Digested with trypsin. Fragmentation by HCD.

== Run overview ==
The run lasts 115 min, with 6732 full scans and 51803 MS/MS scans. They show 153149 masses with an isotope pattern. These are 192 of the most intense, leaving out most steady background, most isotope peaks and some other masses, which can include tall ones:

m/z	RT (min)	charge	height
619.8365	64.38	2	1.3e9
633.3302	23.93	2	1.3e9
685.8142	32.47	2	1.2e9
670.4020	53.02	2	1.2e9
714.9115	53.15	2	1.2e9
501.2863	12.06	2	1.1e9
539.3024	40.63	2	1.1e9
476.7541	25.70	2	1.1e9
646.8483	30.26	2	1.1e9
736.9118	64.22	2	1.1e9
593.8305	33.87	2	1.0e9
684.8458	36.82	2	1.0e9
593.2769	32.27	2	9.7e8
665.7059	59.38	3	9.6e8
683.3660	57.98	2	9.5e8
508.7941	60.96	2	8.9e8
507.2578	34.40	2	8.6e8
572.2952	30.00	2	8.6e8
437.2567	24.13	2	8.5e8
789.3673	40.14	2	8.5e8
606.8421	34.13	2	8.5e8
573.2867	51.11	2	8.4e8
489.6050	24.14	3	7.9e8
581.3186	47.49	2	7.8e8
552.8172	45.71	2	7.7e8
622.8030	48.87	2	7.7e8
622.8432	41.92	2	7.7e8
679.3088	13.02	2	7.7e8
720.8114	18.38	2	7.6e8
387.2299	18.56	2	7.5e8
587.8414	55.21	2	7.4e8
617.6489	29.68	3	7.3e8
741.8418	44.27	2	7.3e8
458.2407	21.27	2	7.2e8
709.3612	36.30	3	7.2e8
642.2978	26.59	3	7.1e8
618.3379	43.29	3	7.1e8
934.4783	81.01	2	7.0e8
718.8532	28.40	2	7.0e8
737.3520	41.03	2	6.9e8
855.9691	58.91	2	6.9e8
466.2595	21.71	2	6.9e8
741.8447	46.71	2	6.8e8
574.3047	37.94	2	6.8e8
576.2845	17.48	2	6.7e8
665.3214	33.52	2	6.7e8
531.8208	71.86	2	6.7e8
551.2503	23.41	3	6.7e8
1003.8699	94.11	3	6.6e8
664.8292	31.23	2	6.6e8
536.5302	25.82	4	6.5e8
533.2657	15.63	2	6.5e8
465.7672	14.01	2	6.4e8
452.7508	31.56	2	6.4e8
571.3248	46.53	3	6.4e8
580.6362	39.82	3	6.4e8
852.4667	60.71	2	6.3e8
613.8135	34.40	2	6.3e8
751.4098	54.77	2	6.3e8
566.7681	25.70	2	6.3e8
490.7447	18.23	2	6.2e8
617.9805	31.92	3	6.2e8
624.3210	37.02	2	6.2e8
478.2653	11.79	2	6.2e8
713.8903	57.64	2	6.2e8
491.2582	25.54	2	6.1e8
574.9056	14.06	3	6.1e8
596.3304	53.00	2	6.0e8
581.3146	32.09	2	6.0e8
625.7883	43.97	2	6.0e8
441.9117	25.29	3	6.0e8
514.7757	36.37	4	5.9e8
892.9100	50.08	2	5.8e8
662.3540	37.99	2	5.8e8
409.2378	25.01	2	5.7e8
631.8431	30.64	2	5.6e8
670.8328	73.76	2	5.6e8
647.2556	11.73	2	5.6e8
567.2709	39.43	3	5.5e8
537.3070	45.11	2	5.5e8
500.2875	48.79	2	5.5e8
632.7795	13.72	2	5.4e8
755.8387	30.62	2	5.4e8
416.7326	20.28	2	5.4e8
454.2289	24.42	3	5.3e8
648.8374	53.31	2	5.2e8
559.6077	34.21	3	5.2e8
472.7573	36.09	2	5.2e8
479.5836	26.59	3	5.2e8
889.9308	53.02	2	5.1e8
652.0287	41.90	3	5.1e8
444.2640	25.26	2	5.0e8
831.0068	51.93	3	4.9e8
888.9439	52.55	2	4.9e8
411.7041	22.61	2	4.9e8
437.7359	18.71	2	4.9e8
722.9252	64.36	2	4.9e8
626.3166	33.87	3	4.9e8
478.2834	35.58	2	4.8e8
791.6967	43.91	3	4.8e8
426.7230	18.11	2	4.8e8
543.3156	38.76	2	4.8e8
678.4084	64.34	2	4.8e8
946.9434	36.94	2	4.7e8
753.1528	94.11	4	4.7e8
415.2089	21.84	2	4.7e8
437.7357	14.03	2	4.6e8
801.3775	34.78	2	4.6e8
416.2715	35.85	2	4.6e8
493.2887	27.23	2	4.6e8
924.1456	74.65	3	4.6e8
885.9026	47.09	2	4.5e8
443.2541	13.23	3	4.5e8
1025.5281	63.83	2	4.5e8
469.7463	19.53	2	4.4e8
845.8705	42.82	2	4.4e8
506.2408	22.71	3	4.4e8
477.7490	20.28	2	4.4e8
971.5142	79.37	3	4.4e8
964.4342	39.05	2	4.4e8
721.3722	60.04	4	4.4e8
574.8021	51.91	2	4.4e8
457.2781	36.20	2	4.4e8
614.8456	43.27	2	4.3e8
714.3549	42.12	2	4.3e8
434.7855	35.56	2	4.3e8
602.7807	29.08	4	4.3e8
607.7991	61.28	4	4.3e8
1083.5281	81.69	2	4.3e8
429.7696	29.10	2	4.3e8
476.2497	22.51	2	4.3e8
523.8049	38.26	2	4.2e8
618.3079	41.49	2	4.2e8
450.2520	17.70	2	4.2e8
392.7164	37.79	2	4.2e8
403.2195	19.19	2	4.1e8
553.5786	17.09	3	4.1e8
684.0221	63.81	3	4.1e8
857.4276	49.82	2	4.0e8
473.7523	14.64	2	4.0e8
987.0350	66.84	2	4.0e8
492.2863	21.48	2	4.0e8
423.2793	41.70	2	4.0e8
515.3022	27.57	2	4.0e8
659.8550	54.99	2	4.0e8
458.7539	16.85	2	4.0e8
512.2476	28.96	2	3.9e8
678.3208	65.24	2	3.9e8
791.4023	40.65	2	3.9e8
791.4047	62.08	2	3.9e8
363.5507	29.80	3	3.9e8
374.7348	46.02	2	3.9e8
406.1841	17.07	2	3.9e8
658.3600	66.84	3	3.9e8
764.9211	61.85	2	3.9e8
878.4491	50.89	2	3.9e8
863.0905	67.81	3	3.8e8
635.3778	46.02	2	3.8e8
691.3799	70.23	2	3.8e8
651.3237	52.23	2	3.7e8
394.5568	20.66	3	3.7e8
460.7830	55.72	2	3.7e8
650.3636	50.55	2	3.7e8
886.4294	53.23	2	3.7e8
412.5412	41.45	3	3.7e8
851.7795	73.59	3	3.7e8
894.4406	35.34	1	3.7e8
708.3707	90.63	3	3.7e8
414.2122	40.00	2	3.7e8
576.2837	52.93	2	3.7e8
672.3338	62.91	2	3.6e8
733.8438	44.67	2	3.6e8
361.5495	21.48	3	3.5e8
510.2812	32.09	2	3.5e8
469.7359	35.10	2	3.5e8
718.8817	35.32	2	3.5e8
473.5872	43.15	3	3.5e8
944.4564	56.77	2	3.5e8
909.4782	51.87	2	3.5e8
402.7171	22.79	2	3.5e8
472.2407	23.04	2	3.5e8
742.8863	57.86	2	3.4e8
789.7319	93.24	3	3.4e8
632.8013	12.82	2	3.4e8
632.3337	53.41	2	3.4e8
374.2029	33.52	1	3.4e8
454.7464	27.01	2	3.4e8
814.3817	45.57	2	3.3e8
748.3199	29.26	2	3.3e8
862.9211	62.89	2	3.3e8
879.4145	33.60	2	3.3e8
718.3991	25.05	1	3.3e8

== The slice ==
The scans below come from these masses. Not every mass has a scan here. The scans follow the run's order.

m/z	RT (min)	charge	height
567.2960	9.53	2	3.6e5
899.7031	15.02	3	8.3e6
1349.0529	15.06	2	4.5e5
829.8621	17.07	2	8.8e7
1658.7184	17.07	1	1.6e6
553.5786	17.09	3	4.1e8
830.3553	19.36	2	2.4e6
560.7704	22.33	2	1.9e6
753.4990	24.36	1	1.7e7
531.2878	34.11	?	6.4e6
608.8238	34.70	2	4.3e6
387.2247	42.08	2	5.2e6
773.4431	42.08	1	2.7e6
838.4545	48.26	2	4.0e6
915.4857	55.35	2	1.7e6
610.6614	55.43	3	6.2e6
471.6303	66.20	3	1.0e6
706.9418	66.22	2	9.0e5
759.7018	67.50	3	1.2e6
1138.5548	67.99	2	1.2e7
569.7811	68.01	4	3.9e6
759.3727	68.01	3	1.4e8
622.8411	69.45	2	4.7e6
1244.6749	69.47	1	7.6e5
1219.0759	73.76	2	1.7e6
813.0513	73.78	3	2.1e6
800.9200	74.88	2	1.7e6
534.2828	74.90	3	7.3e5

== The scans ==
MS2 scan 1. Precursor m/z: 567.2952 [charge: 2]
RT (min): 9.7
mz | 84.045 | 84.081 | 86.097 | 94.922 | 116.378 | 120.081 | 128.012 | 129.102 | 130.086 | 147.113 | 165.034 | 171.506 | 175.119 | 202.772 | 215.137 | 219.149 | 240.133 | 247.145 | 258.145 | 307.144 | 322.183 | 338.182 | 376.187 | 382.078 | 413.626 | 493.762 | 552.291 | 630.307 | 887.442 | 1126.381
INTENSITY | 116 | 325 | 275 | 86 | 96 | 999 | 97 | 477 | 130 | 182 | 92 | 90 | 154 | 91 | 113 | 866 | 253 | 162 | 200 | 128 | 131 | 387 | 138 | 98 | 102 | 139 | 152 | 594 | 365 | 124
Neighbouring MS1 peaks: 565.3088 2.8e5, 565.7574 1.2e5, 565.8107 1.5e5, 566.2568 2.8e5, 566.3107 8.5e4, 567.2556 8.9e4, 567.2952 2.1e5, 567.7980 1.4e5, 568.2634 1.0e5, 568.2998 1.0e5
Putative peptide: FVEKPEEQK (confidence 99%)
What each peak is:
* 84.045 = Imm-E-18
* 84.081 = Imm-K-17
* 120.081 = Imm-F
* 129.102 = y1-18
* 130.086 = y1-17
* 147.113 = y1
* 219.149 = a2
* 247.145 = b2
* 258.145 = y2-17
* 307.144 = y5-17^2+
* 376.187 = b3
* 493.762 = y8^2+
* 630.307 = y5
* 887.442 = y7

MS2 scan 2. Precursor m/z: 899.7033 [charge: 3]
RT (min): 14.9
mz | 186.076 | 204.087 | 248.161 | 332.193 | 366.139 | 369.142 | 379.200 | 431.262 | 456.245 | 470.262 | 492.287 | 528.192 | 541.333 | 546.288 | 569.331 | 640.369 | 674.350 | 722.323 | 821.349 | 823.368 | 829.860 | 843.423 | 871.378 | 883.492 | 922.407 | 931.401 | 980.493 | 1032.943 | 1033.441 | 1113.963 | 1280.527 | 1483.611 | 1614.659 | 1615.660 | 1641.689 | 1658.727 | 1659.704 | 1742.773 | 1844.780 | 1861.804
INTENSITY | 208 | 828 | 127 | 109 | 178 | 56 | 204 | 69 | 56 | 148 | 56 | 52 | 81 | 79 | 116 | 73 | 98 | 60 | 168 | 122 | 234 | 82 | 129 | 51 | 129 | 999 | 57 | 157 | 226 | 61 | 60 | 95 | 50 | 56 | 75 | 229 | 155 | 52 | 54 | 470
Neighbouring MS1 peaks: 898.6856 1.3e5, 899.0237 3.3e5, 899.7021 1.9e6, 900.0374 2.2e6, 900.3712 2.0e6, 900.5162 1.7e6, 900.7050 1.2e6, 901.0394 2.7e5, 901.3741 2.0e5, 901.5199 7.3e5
Putative peptide: TDSTC(+57.02)N(+1038.38)HSTYIMTK (confidence 90%)
What each peak is:
* 186.076 = ox HexNAc-H2O
* 204.087 = ox HexNAc
* 248.161 = y2
* 366.139 = ox HexHexNAc
* 379.200 = y3
* 492.287 = y4
* 528.192 = ox Hex2HexNAc
* 829.860 = Y0^2+
* 843.423 = y7
* 931.401 = Y1^2+
* 980.493 = y8
* 1032.943 = Y2^2+
* 1033.441 = Y2^2+ isotope
* 1113.963 = Y3^2+
* 1280.527 = b11
* 1658.727 = Y0
* 1861.804 = Y1

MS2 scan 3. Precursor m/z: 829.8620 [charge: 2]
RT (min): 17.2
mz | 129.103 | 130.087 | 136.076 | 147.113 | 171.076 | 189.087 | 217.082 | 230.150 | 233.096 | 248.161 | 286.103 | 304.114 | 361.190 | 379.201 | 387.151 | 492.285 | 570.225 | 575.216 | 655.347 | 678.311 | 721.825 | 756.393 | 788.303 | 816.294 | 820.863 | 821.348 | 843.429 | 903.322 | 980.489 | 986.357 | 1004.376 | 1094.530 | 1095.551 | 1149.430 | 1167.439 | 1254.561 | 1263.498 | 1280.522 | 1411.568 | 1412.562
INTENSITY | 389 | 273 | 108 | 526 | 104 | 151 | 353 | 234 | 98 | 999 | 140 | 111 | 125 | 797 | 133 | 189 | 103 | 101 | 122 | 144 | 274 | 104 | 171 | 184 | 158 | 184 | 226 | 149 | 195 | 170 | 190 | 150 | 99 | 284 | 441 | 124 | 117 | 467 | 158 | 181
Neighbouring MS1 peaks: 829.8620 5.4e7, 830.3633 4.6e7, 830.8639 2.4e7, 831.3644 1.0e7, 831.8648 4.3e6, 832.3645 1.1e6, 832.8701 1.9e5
Putative peptide: TDSTC(+57.02)NHSTYIMTK (confidence 99%)
What each peak is:
* 129.103 = y1-18
* 130.087 = y1-17
* 136.076 = Imm-Y
* 147.113 = y1
* 189.087 = a2
* 217.082 = b2
* 230.150 = y2-18
* 233.096 = int. MT
* 248.161 = y2
* 286.103 = b3-18
* 304.114 = b3
* 361.190 = y3-18
* 379.201 = y3
* 387.151 = b4-18
* 492.285 = y4
* 575.216 = b10-18^2+
* 655.347 = y5
* 678.311 = y11^2+
* 721.825 = y12^2+
* 756.393 = y6
* 788.303 = a7
* 816.294 = b7
* 820.863 = p-18^2+
* 821.348 = p-17^2+
* 843.429 = y7
* 903.322 = b8
* 980.489 = y8
* 986.357 = b9-18
* 1004.376 = b9
* 1094.530 = y9
* 1149.430 = b10-18
* 1167.439 = b10
* 1254.561 = y10
* 1263.498 = b11-17
* 1280.522 = b11
* 1411.568 = b12
* 1412.562 = b12 isotope

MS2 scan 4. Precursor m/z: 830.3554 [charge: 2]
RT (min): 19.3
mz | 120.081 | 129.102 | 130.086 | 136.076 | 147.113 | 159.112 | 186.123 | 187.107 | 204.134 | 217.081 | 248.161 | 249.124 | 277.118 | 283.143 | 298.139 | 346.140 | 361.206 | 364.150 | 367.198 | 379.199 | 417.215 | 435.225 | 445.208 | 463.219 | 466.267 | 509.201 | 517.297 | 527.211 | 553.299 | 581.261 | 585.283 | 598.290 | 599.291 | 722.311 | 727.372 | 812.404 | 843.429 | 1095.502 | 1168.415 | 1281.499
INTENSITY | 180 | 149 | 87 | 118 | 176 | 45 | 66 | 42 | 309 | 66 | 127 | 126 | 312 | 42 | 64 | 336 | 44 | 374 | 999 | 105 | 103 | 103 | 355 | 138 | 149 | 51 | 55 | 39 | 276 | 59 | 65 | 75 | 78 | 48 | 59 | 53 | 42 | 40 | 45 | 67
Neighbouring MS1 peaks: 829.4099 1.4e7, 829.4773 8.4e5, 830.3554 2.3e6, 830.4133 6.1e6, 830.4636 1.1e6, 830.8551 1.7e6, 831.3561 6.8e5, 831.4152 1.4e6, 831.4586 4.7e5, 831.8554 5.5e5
Compared with scan 3, this peptide measures about 0.99 Da heavier. Shared peaks include scan 3's b2, y1, y2, y3 and y7. Moved by the same mass, divided by the ion's charge: that scan's b10 to 1168.415, b11 to 1281.499, y9 to 1095.502, y12^2+ to 722.311.
Putative peptide: TDSTC(+57.02)N(+0.98)HSTYIMTK (confidence 95%)
What each peak is:
* 129.102 = y1-18
* 130.086 = y1-17
* 136.076 = Imm-Y
* 147.113 = y1
* 217.081 = b2
* 248.161 = y2
* 379.199 = y3
* 722.311 = y12^2+
* 843.429 = y7
* 1095.502 = y9
* 1168.415 = b10
* 1281.499 = b11

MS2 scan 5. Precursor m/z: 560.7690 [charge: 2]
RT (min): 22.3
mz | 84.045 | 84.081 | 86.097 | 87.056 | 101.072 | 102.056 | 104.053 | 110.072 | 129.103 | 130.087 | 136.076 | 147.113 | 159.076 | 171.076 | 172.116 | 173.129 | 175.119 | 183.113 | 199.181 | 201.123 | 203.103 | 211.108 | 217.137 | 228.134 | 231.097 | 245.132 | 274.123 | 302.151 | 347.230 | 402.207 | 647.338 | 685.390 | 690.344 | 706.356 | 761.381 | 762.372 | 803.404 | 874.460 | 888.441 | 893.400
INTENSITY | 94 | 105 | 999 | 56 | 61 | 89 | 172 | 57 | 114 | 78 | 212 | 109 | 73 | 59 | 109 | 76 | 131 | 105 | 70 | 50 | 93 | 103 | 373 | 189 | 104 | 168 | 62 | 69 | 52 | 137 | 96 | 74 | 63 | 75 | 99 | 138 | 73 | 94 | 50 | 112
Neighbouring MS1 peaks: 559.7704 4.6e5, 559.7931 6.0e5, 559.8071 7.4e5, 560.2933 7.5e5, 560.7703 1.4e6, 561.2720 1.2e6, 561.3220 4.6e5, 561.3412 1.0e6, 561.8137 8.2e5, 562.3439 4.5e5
Putative peptide: LNMDNGESLK (confidence 99%)
What each peak is:
* 84.045 = Imm-E-18
* 84.081 = Imm-K-17
* 86.097 = Imm-L/I
* 87.056 = Imm-N
* 102.056 = Imm-E
* 104.053 = Imm-M
* 129.103 = y1-18
* 130.087 = y1-17
* 147.113 = y1
* 173.129 = int. SL-28
* 183.113 = int. SL-18
* 201.123 = int. SL
* 211.108 = b2-17
* 228.134 = b2
* 347.230 = y3
* 647.338 = y6
* 762.372 = y7
* 893.400 = y8

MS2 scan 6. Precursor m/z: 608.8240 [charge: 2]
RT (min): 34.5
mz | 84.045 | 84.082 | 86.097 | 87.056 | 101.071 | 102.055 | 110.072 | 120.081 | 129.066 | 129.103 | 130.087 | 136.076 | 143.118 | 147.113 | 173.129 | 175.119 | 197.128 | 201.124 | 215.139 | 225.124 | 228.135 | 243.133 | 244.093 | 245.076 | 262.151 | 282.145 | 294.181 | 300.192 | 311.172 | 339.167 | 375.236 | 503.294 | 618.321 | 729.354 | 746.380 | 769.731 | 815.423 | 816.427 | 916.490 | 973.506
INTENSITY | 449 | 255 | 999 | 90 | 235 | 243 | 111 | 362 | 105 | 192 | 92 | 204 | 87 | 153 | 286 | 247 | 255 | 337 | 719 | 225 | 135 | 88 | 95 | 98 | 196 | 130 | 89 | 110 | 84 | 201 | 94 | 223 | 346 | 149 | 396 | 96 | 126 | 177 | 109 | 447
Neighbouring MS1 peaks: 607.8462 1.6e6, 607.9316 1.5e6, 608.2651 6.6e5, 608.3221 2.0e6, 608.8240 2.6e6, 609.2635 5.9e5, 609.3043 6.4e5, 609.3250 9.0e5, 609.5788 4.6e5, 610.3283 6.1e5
Putative peptide: ELGGLQDQLSR selected as M+1 (confidence 90%)
What each peak is:
* 84.045 = Imm-E-18
* 86.097 = Imm-L/I
* 101.071 = Imm-Q
* 102.055 = a1
* 173.129 = int. LS-28
* 175.119 = y1
* 201.124 = int. LS
* 215.139 = a2
* 225.124 = b2-18
* 228.135 = int. LGG
* 243.133 = b2
* 244.093 = int. QD
* 262.151 = y2
* 282.145 = b3-18
* 339.167 = b4-18
* 375.236 = y3
* 503.294 = y4
* 618.321 = y5
* 729.354 = y6-17
* 746.380 = y6
* 916.490 = y8
* 973.506 = y9

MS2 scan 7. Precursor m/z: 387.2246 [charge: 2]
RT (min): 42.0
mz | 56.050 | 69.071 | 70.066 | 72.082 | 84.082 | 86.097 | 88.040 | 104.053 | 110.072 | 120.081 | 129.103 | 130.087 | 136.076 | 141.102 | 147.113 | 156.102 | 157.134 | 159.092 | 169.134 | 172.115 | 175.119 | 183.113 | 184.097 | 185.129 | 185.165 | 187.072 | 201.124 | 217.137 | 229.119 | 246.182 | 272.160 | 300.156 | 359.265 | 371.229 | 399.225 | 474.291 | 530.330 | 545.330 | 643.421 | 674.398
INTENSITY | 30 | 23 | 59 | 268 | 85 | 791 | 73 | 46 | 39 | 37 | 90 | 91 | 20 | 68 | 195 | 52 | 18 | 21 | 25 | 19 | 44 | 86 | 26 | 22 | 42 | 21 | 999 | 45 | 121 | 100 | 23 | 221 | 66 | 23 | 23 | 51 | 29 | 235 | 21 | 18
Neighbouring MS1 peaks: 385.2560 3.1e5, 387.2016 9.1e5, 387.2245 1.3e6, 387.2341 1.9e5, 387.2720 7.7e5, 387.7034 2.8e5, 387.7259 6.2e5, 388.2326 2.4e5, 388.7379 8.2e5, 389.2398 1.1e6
Putative peptide: DLADLVK (confidence 98%)
What each peak is:
* 72.082 = Imm-V
* 84.082 = Imm-K-17
* 86.097 = Imm-L/I
* 88.040 = a1
* 129.103 = y1-18
* 130.087 = y1-17
* 147.113 = y1
* 157.134 = int. LA-28
* 185.129 = int. LA
* 187.072 = int. AD
* 201.124 = a2
* 229.119 = b2
* 246.182 = y2
* 272.160 = a3
* 300.156 = b3
* 359.265 = y3
* 399.225 = int. ADLV
* 474.291 = y4
* 545.330 = y5

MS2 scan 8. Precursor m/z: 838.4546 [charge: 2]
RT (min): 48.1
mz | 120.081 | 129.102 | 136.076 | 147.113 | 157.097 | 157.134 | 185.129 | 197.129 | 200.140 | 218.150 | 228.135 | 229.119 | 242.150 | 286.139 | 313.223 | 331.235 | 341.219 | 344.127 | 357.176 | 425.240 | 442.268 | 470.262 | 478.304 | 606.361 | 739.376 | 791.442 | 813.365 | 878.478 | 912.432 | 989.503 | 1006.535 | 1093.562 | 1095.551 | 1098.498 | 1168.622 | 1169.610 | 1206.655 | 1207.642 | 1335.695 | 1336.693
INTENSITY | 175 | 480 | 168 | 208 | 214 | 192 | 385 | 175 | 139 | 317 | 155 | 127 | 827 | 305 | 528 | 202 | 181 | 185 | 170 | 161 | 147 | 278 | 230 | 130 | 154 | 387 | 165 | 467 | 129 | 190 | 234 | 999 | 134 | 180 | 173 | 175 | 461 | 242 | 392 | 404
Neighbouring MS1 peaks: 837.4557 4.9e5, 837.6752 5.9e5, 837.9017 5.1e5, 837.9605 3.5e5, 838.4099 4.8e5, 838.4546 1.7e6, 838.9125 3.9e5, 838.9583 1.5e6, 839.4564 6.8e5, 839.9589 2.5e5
Putative peptide: LAGVELSQSGQQFLAK (confidence 99%)
What each peak is:
* 120.081 = Imm-F
* 129.102 = y1-18
* 147.113 = y1
* 157.097 = int. GV
* 157.134 = a2
* 185.129 = b2
* 200.140 = y2-18
* 218.150 = y2
* 228.135 = int. AGV
* 229.119 = int. VE
* 242.150 = b3
* 286.139 = int. GVE
* 313.223 = y3-18
* 331.235 = y3
* 341.219 = b4
* 357.176 = int. AGVE
* 442.268 = a5
* 470.262 = b5
* 478.304 = y4
* 606.361 = y5
* 791.442 = y7
* 878.478 = y8
* 989.503 = y9-17
* 1006.535 = y9
* 1093.562 = y10
* 1206.655 = y11
* 1335.695 = y12
* 1336.693 = y12 isotope

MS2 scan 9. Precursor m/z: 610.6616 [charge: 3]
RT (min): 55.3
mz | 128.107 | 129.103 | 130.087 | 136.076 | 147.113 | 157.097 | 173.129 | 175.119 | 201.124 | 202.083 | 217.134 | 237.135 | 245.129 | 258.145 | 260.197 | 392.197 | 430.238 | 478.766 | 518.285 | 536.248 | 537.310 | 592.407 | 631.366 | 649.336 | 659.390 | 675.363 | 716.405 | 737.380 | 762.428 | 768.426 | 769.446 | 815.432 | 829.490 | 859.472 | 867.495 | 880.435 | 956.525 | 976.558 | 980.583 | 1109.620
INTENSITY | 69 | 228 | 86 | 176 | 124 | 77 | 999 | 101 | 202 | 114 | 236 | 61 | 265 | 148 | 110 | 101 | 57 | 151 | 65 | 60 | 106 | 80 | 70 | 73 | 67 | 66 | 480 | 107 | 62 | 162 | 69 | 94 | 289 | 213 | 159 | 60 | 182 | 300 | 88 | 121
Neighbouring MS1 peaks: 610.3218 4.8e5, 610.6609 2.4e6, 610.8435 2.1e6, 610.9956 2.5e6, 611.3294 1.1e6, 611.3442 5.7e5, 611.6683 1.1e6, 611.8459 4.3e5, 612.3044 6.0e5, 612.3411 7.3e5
Putative peptide: SIGVSNYEIVHLEELK (confidence 99%)
What each peak is:
* 129.103 = y1-18
* 130.087 = y1-17
* 136.076 = Imm-Y
* 147.113 = y1
* 157.097 = int. GV
* 173.129 = a2
* 201.124 = b2
* 202.083 = int. SN
* 237.135 = int. VH
* 258.145 = b3
* 260.197 = y2
* 518.285 = y4
* 631.366 = y5
* 737.380 = y12^2+
* 768.426 = y6
* 815.432 = y14^2+
* 867.495 = y7
* 980.583 = y8
* 1109.620 = y9
Likely co-fragmented peptide: NPHVLNISPPLLMETR, charge 3, m/z 611.00; its peaks: y1 175.119, y4 536.248, y5 649.336, b6 675.363, y7 859.472, y8 956.525

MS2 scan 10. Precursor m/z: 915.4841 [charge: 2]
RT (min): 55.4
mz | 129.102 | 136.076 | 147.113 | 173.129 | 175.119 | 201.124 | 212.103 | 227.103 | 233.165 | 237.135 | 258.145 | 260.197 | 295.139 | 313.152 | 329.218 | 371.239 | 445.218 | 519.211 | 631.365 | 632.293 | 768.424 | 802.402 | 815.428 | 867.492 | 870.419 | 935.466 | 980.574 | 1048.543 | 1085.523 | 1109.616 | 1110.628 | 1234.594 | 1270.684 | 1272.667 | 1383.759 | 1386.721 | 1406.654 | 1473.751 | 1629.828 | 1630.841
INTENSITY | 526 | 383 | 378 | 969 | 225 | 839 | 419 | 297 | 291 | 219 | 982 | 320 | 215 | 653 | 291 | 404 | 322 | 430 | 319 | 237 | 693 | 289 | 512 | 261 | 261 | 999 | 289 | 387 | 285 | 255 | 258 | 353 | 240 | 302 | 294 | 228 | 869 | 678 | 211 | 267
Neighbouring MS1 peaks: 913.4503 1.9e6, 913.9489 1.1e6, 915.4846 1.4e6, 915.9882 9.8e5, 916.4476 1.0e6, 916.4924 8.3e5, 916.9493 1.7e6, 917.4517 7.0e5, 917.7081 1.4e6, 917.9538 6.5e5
Same neutral mass as scan 9, at another charge and at about the same time. Recurring here: scan 9's y1, y2, y5, y6, y7, y8, y9 and y14^2+.
Putative peptide: SIGVSNYEIVHLEELK (confidence 99%)
What each peak is:
* 129.102 = y1-18
* 136.076 = Imm-Y
* 147.113 = y1
* 173.129 = a2
* 201.124 = b2
* 237.135 = int. VH
* 258.145 = b3
* 260.197 = y2
* 631.365 = y5
* 768.424 = y6
* 815.428 = y14^2+
* 867.492 = y7
* 980.574 = y8
* 1109.616 = y9
* 1110.628 = y9 isotope
* 1272.667 = y10
* 1386.721 = y11
* 1473.751 = y12
* 1629.828 = y14
* 1630.841 = y14 isotope

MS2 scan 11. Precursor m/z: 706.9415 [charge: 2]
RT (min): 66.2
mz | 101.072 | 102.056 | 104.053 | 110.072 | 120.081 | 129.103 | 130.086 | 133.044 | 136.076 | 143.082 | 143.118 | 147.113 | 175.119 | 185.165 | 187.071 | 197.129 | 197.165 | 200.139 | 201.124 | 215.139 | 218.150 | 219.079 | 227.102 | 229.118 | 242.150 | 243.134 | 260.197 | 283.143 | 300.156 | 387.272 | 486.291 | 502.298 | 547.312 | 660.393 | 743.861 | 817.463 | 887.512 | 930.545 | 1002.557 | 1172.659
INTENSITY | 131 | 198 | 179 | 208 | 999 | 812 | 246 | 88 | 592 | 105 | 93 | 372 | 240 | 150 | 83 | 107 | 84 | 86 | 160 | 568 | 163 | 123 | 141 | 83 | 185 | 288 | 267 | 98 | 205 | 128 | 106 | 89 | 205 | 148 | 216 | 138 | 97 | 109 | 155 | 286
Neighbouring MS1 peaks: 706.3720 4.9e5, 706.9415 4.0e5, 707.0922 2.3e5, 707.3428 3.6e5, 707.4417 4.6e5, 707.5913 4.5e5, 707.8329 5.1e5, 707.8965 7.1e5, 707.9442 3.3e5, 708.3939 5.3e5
Putative peptide: KLQIITVIEDLK (confidence 90%)
What each peak is:
* 101.072 = Imm-Q
* 102.056 = Imm-E
* 129.103 = y1-18
* 130.086 = y1-17
* 147.113 = y1
* 260.197 = y2
* 817.463 = y7
* 930.545 = y8
Likely co-fragmented peptide: IEGLDNLITEVAK, charge 2, m/z 707.89; its peaks: y2 218.150, b2 243.134, b3 300.156, y5 547.312, y6 660.393, y11 1172.659

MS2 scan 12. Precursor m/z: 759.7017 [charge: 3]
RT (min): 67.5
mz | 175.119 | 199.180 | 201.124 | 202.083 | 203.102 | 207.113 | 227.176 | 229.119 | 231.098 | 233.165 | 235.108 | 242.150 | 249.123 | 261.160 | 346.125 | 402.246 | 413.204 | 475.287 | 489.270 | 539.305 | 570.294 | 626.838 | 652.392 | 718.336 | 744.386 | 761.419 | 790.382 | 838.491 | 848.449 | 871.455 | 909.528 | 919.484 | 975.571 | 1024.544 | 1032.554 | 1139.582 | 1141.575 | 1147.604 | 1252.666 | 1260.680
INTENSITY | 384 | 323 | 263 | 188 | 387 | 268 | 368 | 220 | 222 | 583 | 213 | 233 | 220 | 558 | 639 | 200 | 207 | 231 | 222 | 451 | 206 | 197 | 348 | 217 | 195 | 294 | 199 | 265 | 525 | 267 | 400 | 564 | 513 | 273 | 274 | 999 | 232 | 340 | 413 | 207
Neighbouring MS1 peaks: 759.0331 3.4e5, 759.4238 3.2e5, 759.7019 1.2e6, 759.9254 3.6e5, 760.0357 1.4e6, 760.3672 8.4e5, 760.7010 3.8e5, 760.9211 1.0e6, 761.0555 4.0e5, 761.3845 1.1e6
Putative peptide: TEDMSNLSFLN(+0.98)DASVLHNLR (confidence 99%)
What each peak is:
* 175.119 = y1
* 201.124 = int. LS
* 202.083 = int. SN
* 203.102 = a2
* 207.113 = int. SF-28
* 229.119 = int. LN(+0.98)
* 231.098 = b2
* 233.165 = int. FL-28
* 235.108 = int. SF
* 261.160 = int. FL
* 346.125 = b3
* 402.246 = y3
* 539.305 = y4
* 570.294 = y10^2+
* 626.838 = y11^2+
* 652.392 = y5
* 838.491 = y7
* 848.449 = y15-18^2+
* 909.528 = y8
* 1139.582 = y10
* 1252.666 = y11

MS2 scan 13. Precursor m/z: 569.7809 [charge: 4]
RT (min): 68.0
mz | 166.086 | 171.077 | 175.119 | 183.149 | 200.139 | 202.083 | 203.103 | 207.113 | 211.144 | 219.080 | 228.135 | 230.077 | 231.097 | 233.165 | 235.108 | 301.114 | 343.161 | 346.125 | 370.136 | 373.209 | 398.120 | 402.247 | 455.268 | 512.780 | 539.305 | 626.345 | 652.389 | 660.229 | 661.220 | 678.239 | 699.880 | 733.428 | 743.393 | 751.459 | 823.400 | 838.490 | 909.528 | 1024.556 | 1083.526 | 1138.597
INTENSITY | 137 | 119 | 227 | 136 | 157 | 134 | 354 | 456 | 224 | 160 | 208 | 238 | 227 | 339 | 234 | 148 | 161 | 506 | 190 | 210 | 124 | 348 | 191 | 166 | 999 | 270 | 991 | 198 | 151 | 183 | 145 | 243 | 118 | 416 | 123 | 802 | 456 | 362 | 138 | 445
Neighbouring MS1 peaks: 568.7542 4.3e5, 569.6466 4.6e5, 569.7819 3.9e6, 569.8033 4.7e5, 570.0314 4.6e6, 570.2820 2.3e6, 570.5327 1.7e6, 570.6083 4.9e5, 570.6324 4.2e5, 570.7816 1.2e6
Against scan 12, the neutral mass is about 0.99 Da lighter. Recurring here: that scan's b2, b3, y1, y3, y4, y5, y7 and y8. Shifted by that mass, divided by the ion's charge: that scan's y10 to 1138.597, y11^2+ to 626.345.
Putative peptide: TEDMSNLSFLNDASVLHNLR (confidence 99%)
What each peak is:
* 175.119 = y1
* 200.139 = int. NL-28
* 202.083 = int. SN
* 203.103 = a2
* 207.113 = int. SF-28
* 219.080 = int. MS
* 228.135 = int. NL
* 230.077 = int. ND
* 231.097 = b2
* 235.108 = int. SF
* 301.114 = int. NDA
* 343.161 = int. LND
* 346.125 = b3
* 402.247 = y3
* 455.268 = y8^2+
* 512.780 = y9^2+
* 539.305 = y4
* 626.345 = y11^2+
* 652.389 = y5
* 660.229 = b6-18
* 661.220 = b6-17
* 678.239 = b6
* 699.880 = y12^2+
* 743.393 = y13^2+
* 751.459 = y6
* 838.490 = y7
* 909.528 = y8
* 1024.556 = y9
* 1138.597 = y10

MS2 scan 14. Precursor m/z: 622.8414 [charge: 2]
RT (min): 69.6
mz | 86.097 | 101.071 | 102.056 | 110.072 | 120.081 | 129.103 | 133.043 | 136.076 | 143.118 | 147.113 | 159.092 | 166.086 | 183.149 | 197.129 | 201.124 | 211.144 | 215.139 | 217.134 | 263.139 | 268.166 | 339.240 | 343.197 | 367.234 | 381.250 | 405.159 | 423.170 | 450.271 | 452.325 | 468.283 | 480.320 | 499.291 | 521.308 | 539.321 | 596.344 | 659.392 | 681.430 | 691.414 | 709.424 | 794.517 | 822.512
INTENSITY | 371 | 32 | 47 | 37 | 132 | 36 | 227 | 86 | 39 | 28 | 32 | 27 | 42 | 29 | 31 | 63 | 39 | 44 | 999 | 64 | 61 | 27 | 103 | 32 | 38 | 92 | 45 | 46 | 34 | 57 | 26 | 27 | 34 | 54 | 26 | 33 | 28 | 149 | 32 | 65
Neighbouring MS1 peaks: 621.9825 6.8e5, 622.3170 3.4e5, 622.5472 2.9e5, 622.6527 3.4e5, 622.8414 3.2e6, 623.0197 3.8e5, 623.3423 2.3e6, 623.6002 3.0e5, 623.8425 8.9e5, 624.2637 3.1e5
Putative peptide: KEPIIQLC(+57.02)PF (confidence 98%)
What each peak is:
* 86.097 = Imm-L/I
* 101.071 = Imm-Q
* 102.056 = Imm-E
* 120.081 = Imm-F
* 133.043 = Imm-C(cam)
* 166.086 = y1
* 183.149 = int. PI-28
* 211.144 = int. PI
* 263.139 = y2
* 405.159 = y3-18
* 423.170 = y3
* 450.271 = b4-18
* 468.283 = b4
* 681.430 = a6
* 691.414 = b6-18
* 709.424 = b6
* 794.517 = a7
* 822.512 = b7

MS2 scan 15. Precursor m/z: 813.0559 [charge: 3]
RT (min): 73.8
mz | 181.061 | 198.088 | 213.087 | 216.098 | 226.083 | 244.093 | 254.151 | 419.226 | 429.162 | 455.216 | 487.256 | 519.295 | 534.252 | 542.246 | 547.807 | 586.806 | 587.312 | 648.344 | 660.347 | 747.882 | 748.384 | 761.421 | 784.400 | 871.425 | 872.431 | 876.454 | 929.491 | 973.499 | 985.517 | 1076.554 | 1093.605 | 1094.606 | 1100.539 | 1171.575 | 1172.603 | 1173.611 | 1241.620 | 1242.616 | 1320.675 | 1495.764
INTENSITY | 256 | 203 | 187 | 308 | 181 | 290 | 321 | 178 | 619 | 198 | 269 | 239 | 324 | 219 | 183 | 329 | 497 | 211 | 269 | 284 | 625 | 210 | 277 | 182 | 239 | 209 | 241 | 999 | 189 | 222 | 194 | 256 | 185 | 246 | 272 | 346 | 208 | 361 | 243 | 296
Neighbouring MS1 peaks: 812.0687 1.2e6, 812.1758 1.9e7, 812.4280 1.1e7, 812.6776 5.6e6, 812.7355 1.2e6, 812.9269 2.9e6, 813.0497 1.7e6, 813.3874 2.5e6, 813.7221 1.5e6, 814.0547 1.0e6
Putative peptide: FMVQSC(+57.02)VAPSEDLPDLESVWK (confidence 90%)
What each peak is:
* 429.162 = int. PSED
* 455.216 = int. EDLP
* 487.256 = y8^2+
* 519.295 = y4
* 542.246 = int. PSEDL
* 648.344 = y5
* 761.421 = y6
* 784.400 = y14-18^2+
* 876.454 = y7
* 973.499 = y8

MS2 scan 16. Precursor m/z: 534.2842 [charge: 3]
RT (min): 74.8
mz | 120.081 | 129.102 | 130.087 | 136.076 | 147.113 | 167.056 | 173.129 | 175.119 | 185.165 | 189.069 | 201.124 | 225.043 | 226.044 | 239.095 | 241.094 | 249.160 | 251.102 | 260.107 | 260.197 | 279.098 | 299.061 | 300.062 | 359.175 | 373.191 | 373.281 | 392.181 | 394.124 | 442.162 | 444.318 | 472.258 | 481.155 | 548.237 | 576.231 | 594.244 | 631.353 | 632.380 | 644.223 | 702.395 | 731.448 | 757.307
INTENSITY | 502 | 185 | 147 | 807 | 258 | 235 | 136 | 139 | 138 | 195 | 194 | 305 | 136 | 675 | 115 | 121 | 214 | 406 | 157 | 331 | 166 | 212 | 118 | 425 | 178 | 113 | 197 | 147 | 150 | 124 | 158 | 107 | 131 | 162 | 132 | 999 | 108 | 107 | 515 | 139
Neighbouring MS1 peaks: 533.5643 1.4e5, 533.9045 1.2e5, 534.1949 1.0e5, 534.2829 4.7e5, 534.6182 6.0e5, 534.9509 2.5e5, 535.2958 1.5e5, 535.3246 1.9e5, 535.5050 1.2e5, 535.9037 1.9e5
Putative peptide: LSDYDYLVGMALIK (confidence 99%)
What each peak is:
* 129.102 = y1-18
* 130.087 = y1-17
* 136.076 = Imm-Y
* 147.113 = y1
* 173.129 = a2
* 189.069 = int. GM
* 201.124 = b2
* 251.102 = int. DY-28
* 260.107 = int. GMA
* 260.197 = y2
* 279.098 = int. DY
* 359.175 = int. VGMA
* 373.191 = int. GMAL
* 373.281 = y3
* 392.181 = int. DYL
* 394.124 = int. DYD
* 442.162 = int. YDY
* 444.318 = y4
* 481.155 = int. SDYD
* 576.231 = b5-18
* 594.244 = b5
* 632.380 = y6
* 731.448 = y7
* 757.307 = b6

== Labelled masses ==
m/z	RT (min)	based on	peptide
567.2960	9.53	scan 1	FVEKPEEQK
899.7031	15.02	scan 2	TDSTC(+57.02)N(+1038.38)HSTYIMTK
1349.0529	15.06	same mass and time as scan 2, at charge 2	TDSTC(+57.02)N(+1038.38)HSTYIMTK
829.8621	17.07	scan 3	TDSTC(+57.02)NHSTYIMTK
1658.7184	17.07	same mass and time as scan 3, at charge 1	TDSTC(+57.02)NHSTYIMTK
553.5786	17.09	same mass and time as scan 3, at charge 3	TDSTC(+57.02)NHSTYIMTK
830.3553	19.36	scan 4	TDSTC(+57.02)N(+0.98)HSTYIMTK
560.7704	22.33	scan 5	LNMDNGESLK
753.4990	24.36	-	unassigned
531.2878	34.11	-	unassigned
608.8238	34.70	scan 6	ELGGLQDQLSR selected as M+1
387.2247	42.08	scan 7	DLADLVK
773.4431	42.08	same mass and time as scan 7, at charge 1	DLADLVK
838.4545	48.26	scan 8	LAGVELSQSGQQFLAK
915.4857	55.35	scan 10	SIGVSNYEIVHLEELK
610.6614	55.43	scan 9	SIGVSNYEIVHLEELK
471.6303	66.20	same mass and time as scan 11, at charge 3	KLQIITVIEDLK
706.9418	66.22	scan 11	KLQIITVIEDLK
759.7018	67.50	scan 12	TEDMSNLSFLN(+0.98)DASVLHNLR
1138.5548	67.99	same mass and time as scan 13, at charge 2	TEDMSNLSFLNDASVLHNLR
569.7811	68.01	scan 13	TEDMSNLSFLNDASVLHNLR
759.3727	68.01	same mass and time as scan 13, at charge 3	TEDMSNLSFLNDASVLHNLR
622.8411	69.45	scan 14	KEPIIQLC(+57.02)PF
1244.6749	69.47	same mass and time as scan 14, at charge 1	KEPIIQLC(+57.02)PF
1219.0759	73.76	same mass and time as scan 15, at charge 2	FMVQSC(+57.02)VAPSEDLPDLESVWK
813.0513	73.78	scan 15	FMVQSC(+57.02)VAPSEDLPDLESVWK
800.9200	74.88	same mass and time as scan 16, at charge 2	LSDYDYLVGMALIK
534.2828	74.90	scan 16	LSDYDYLVGMALIK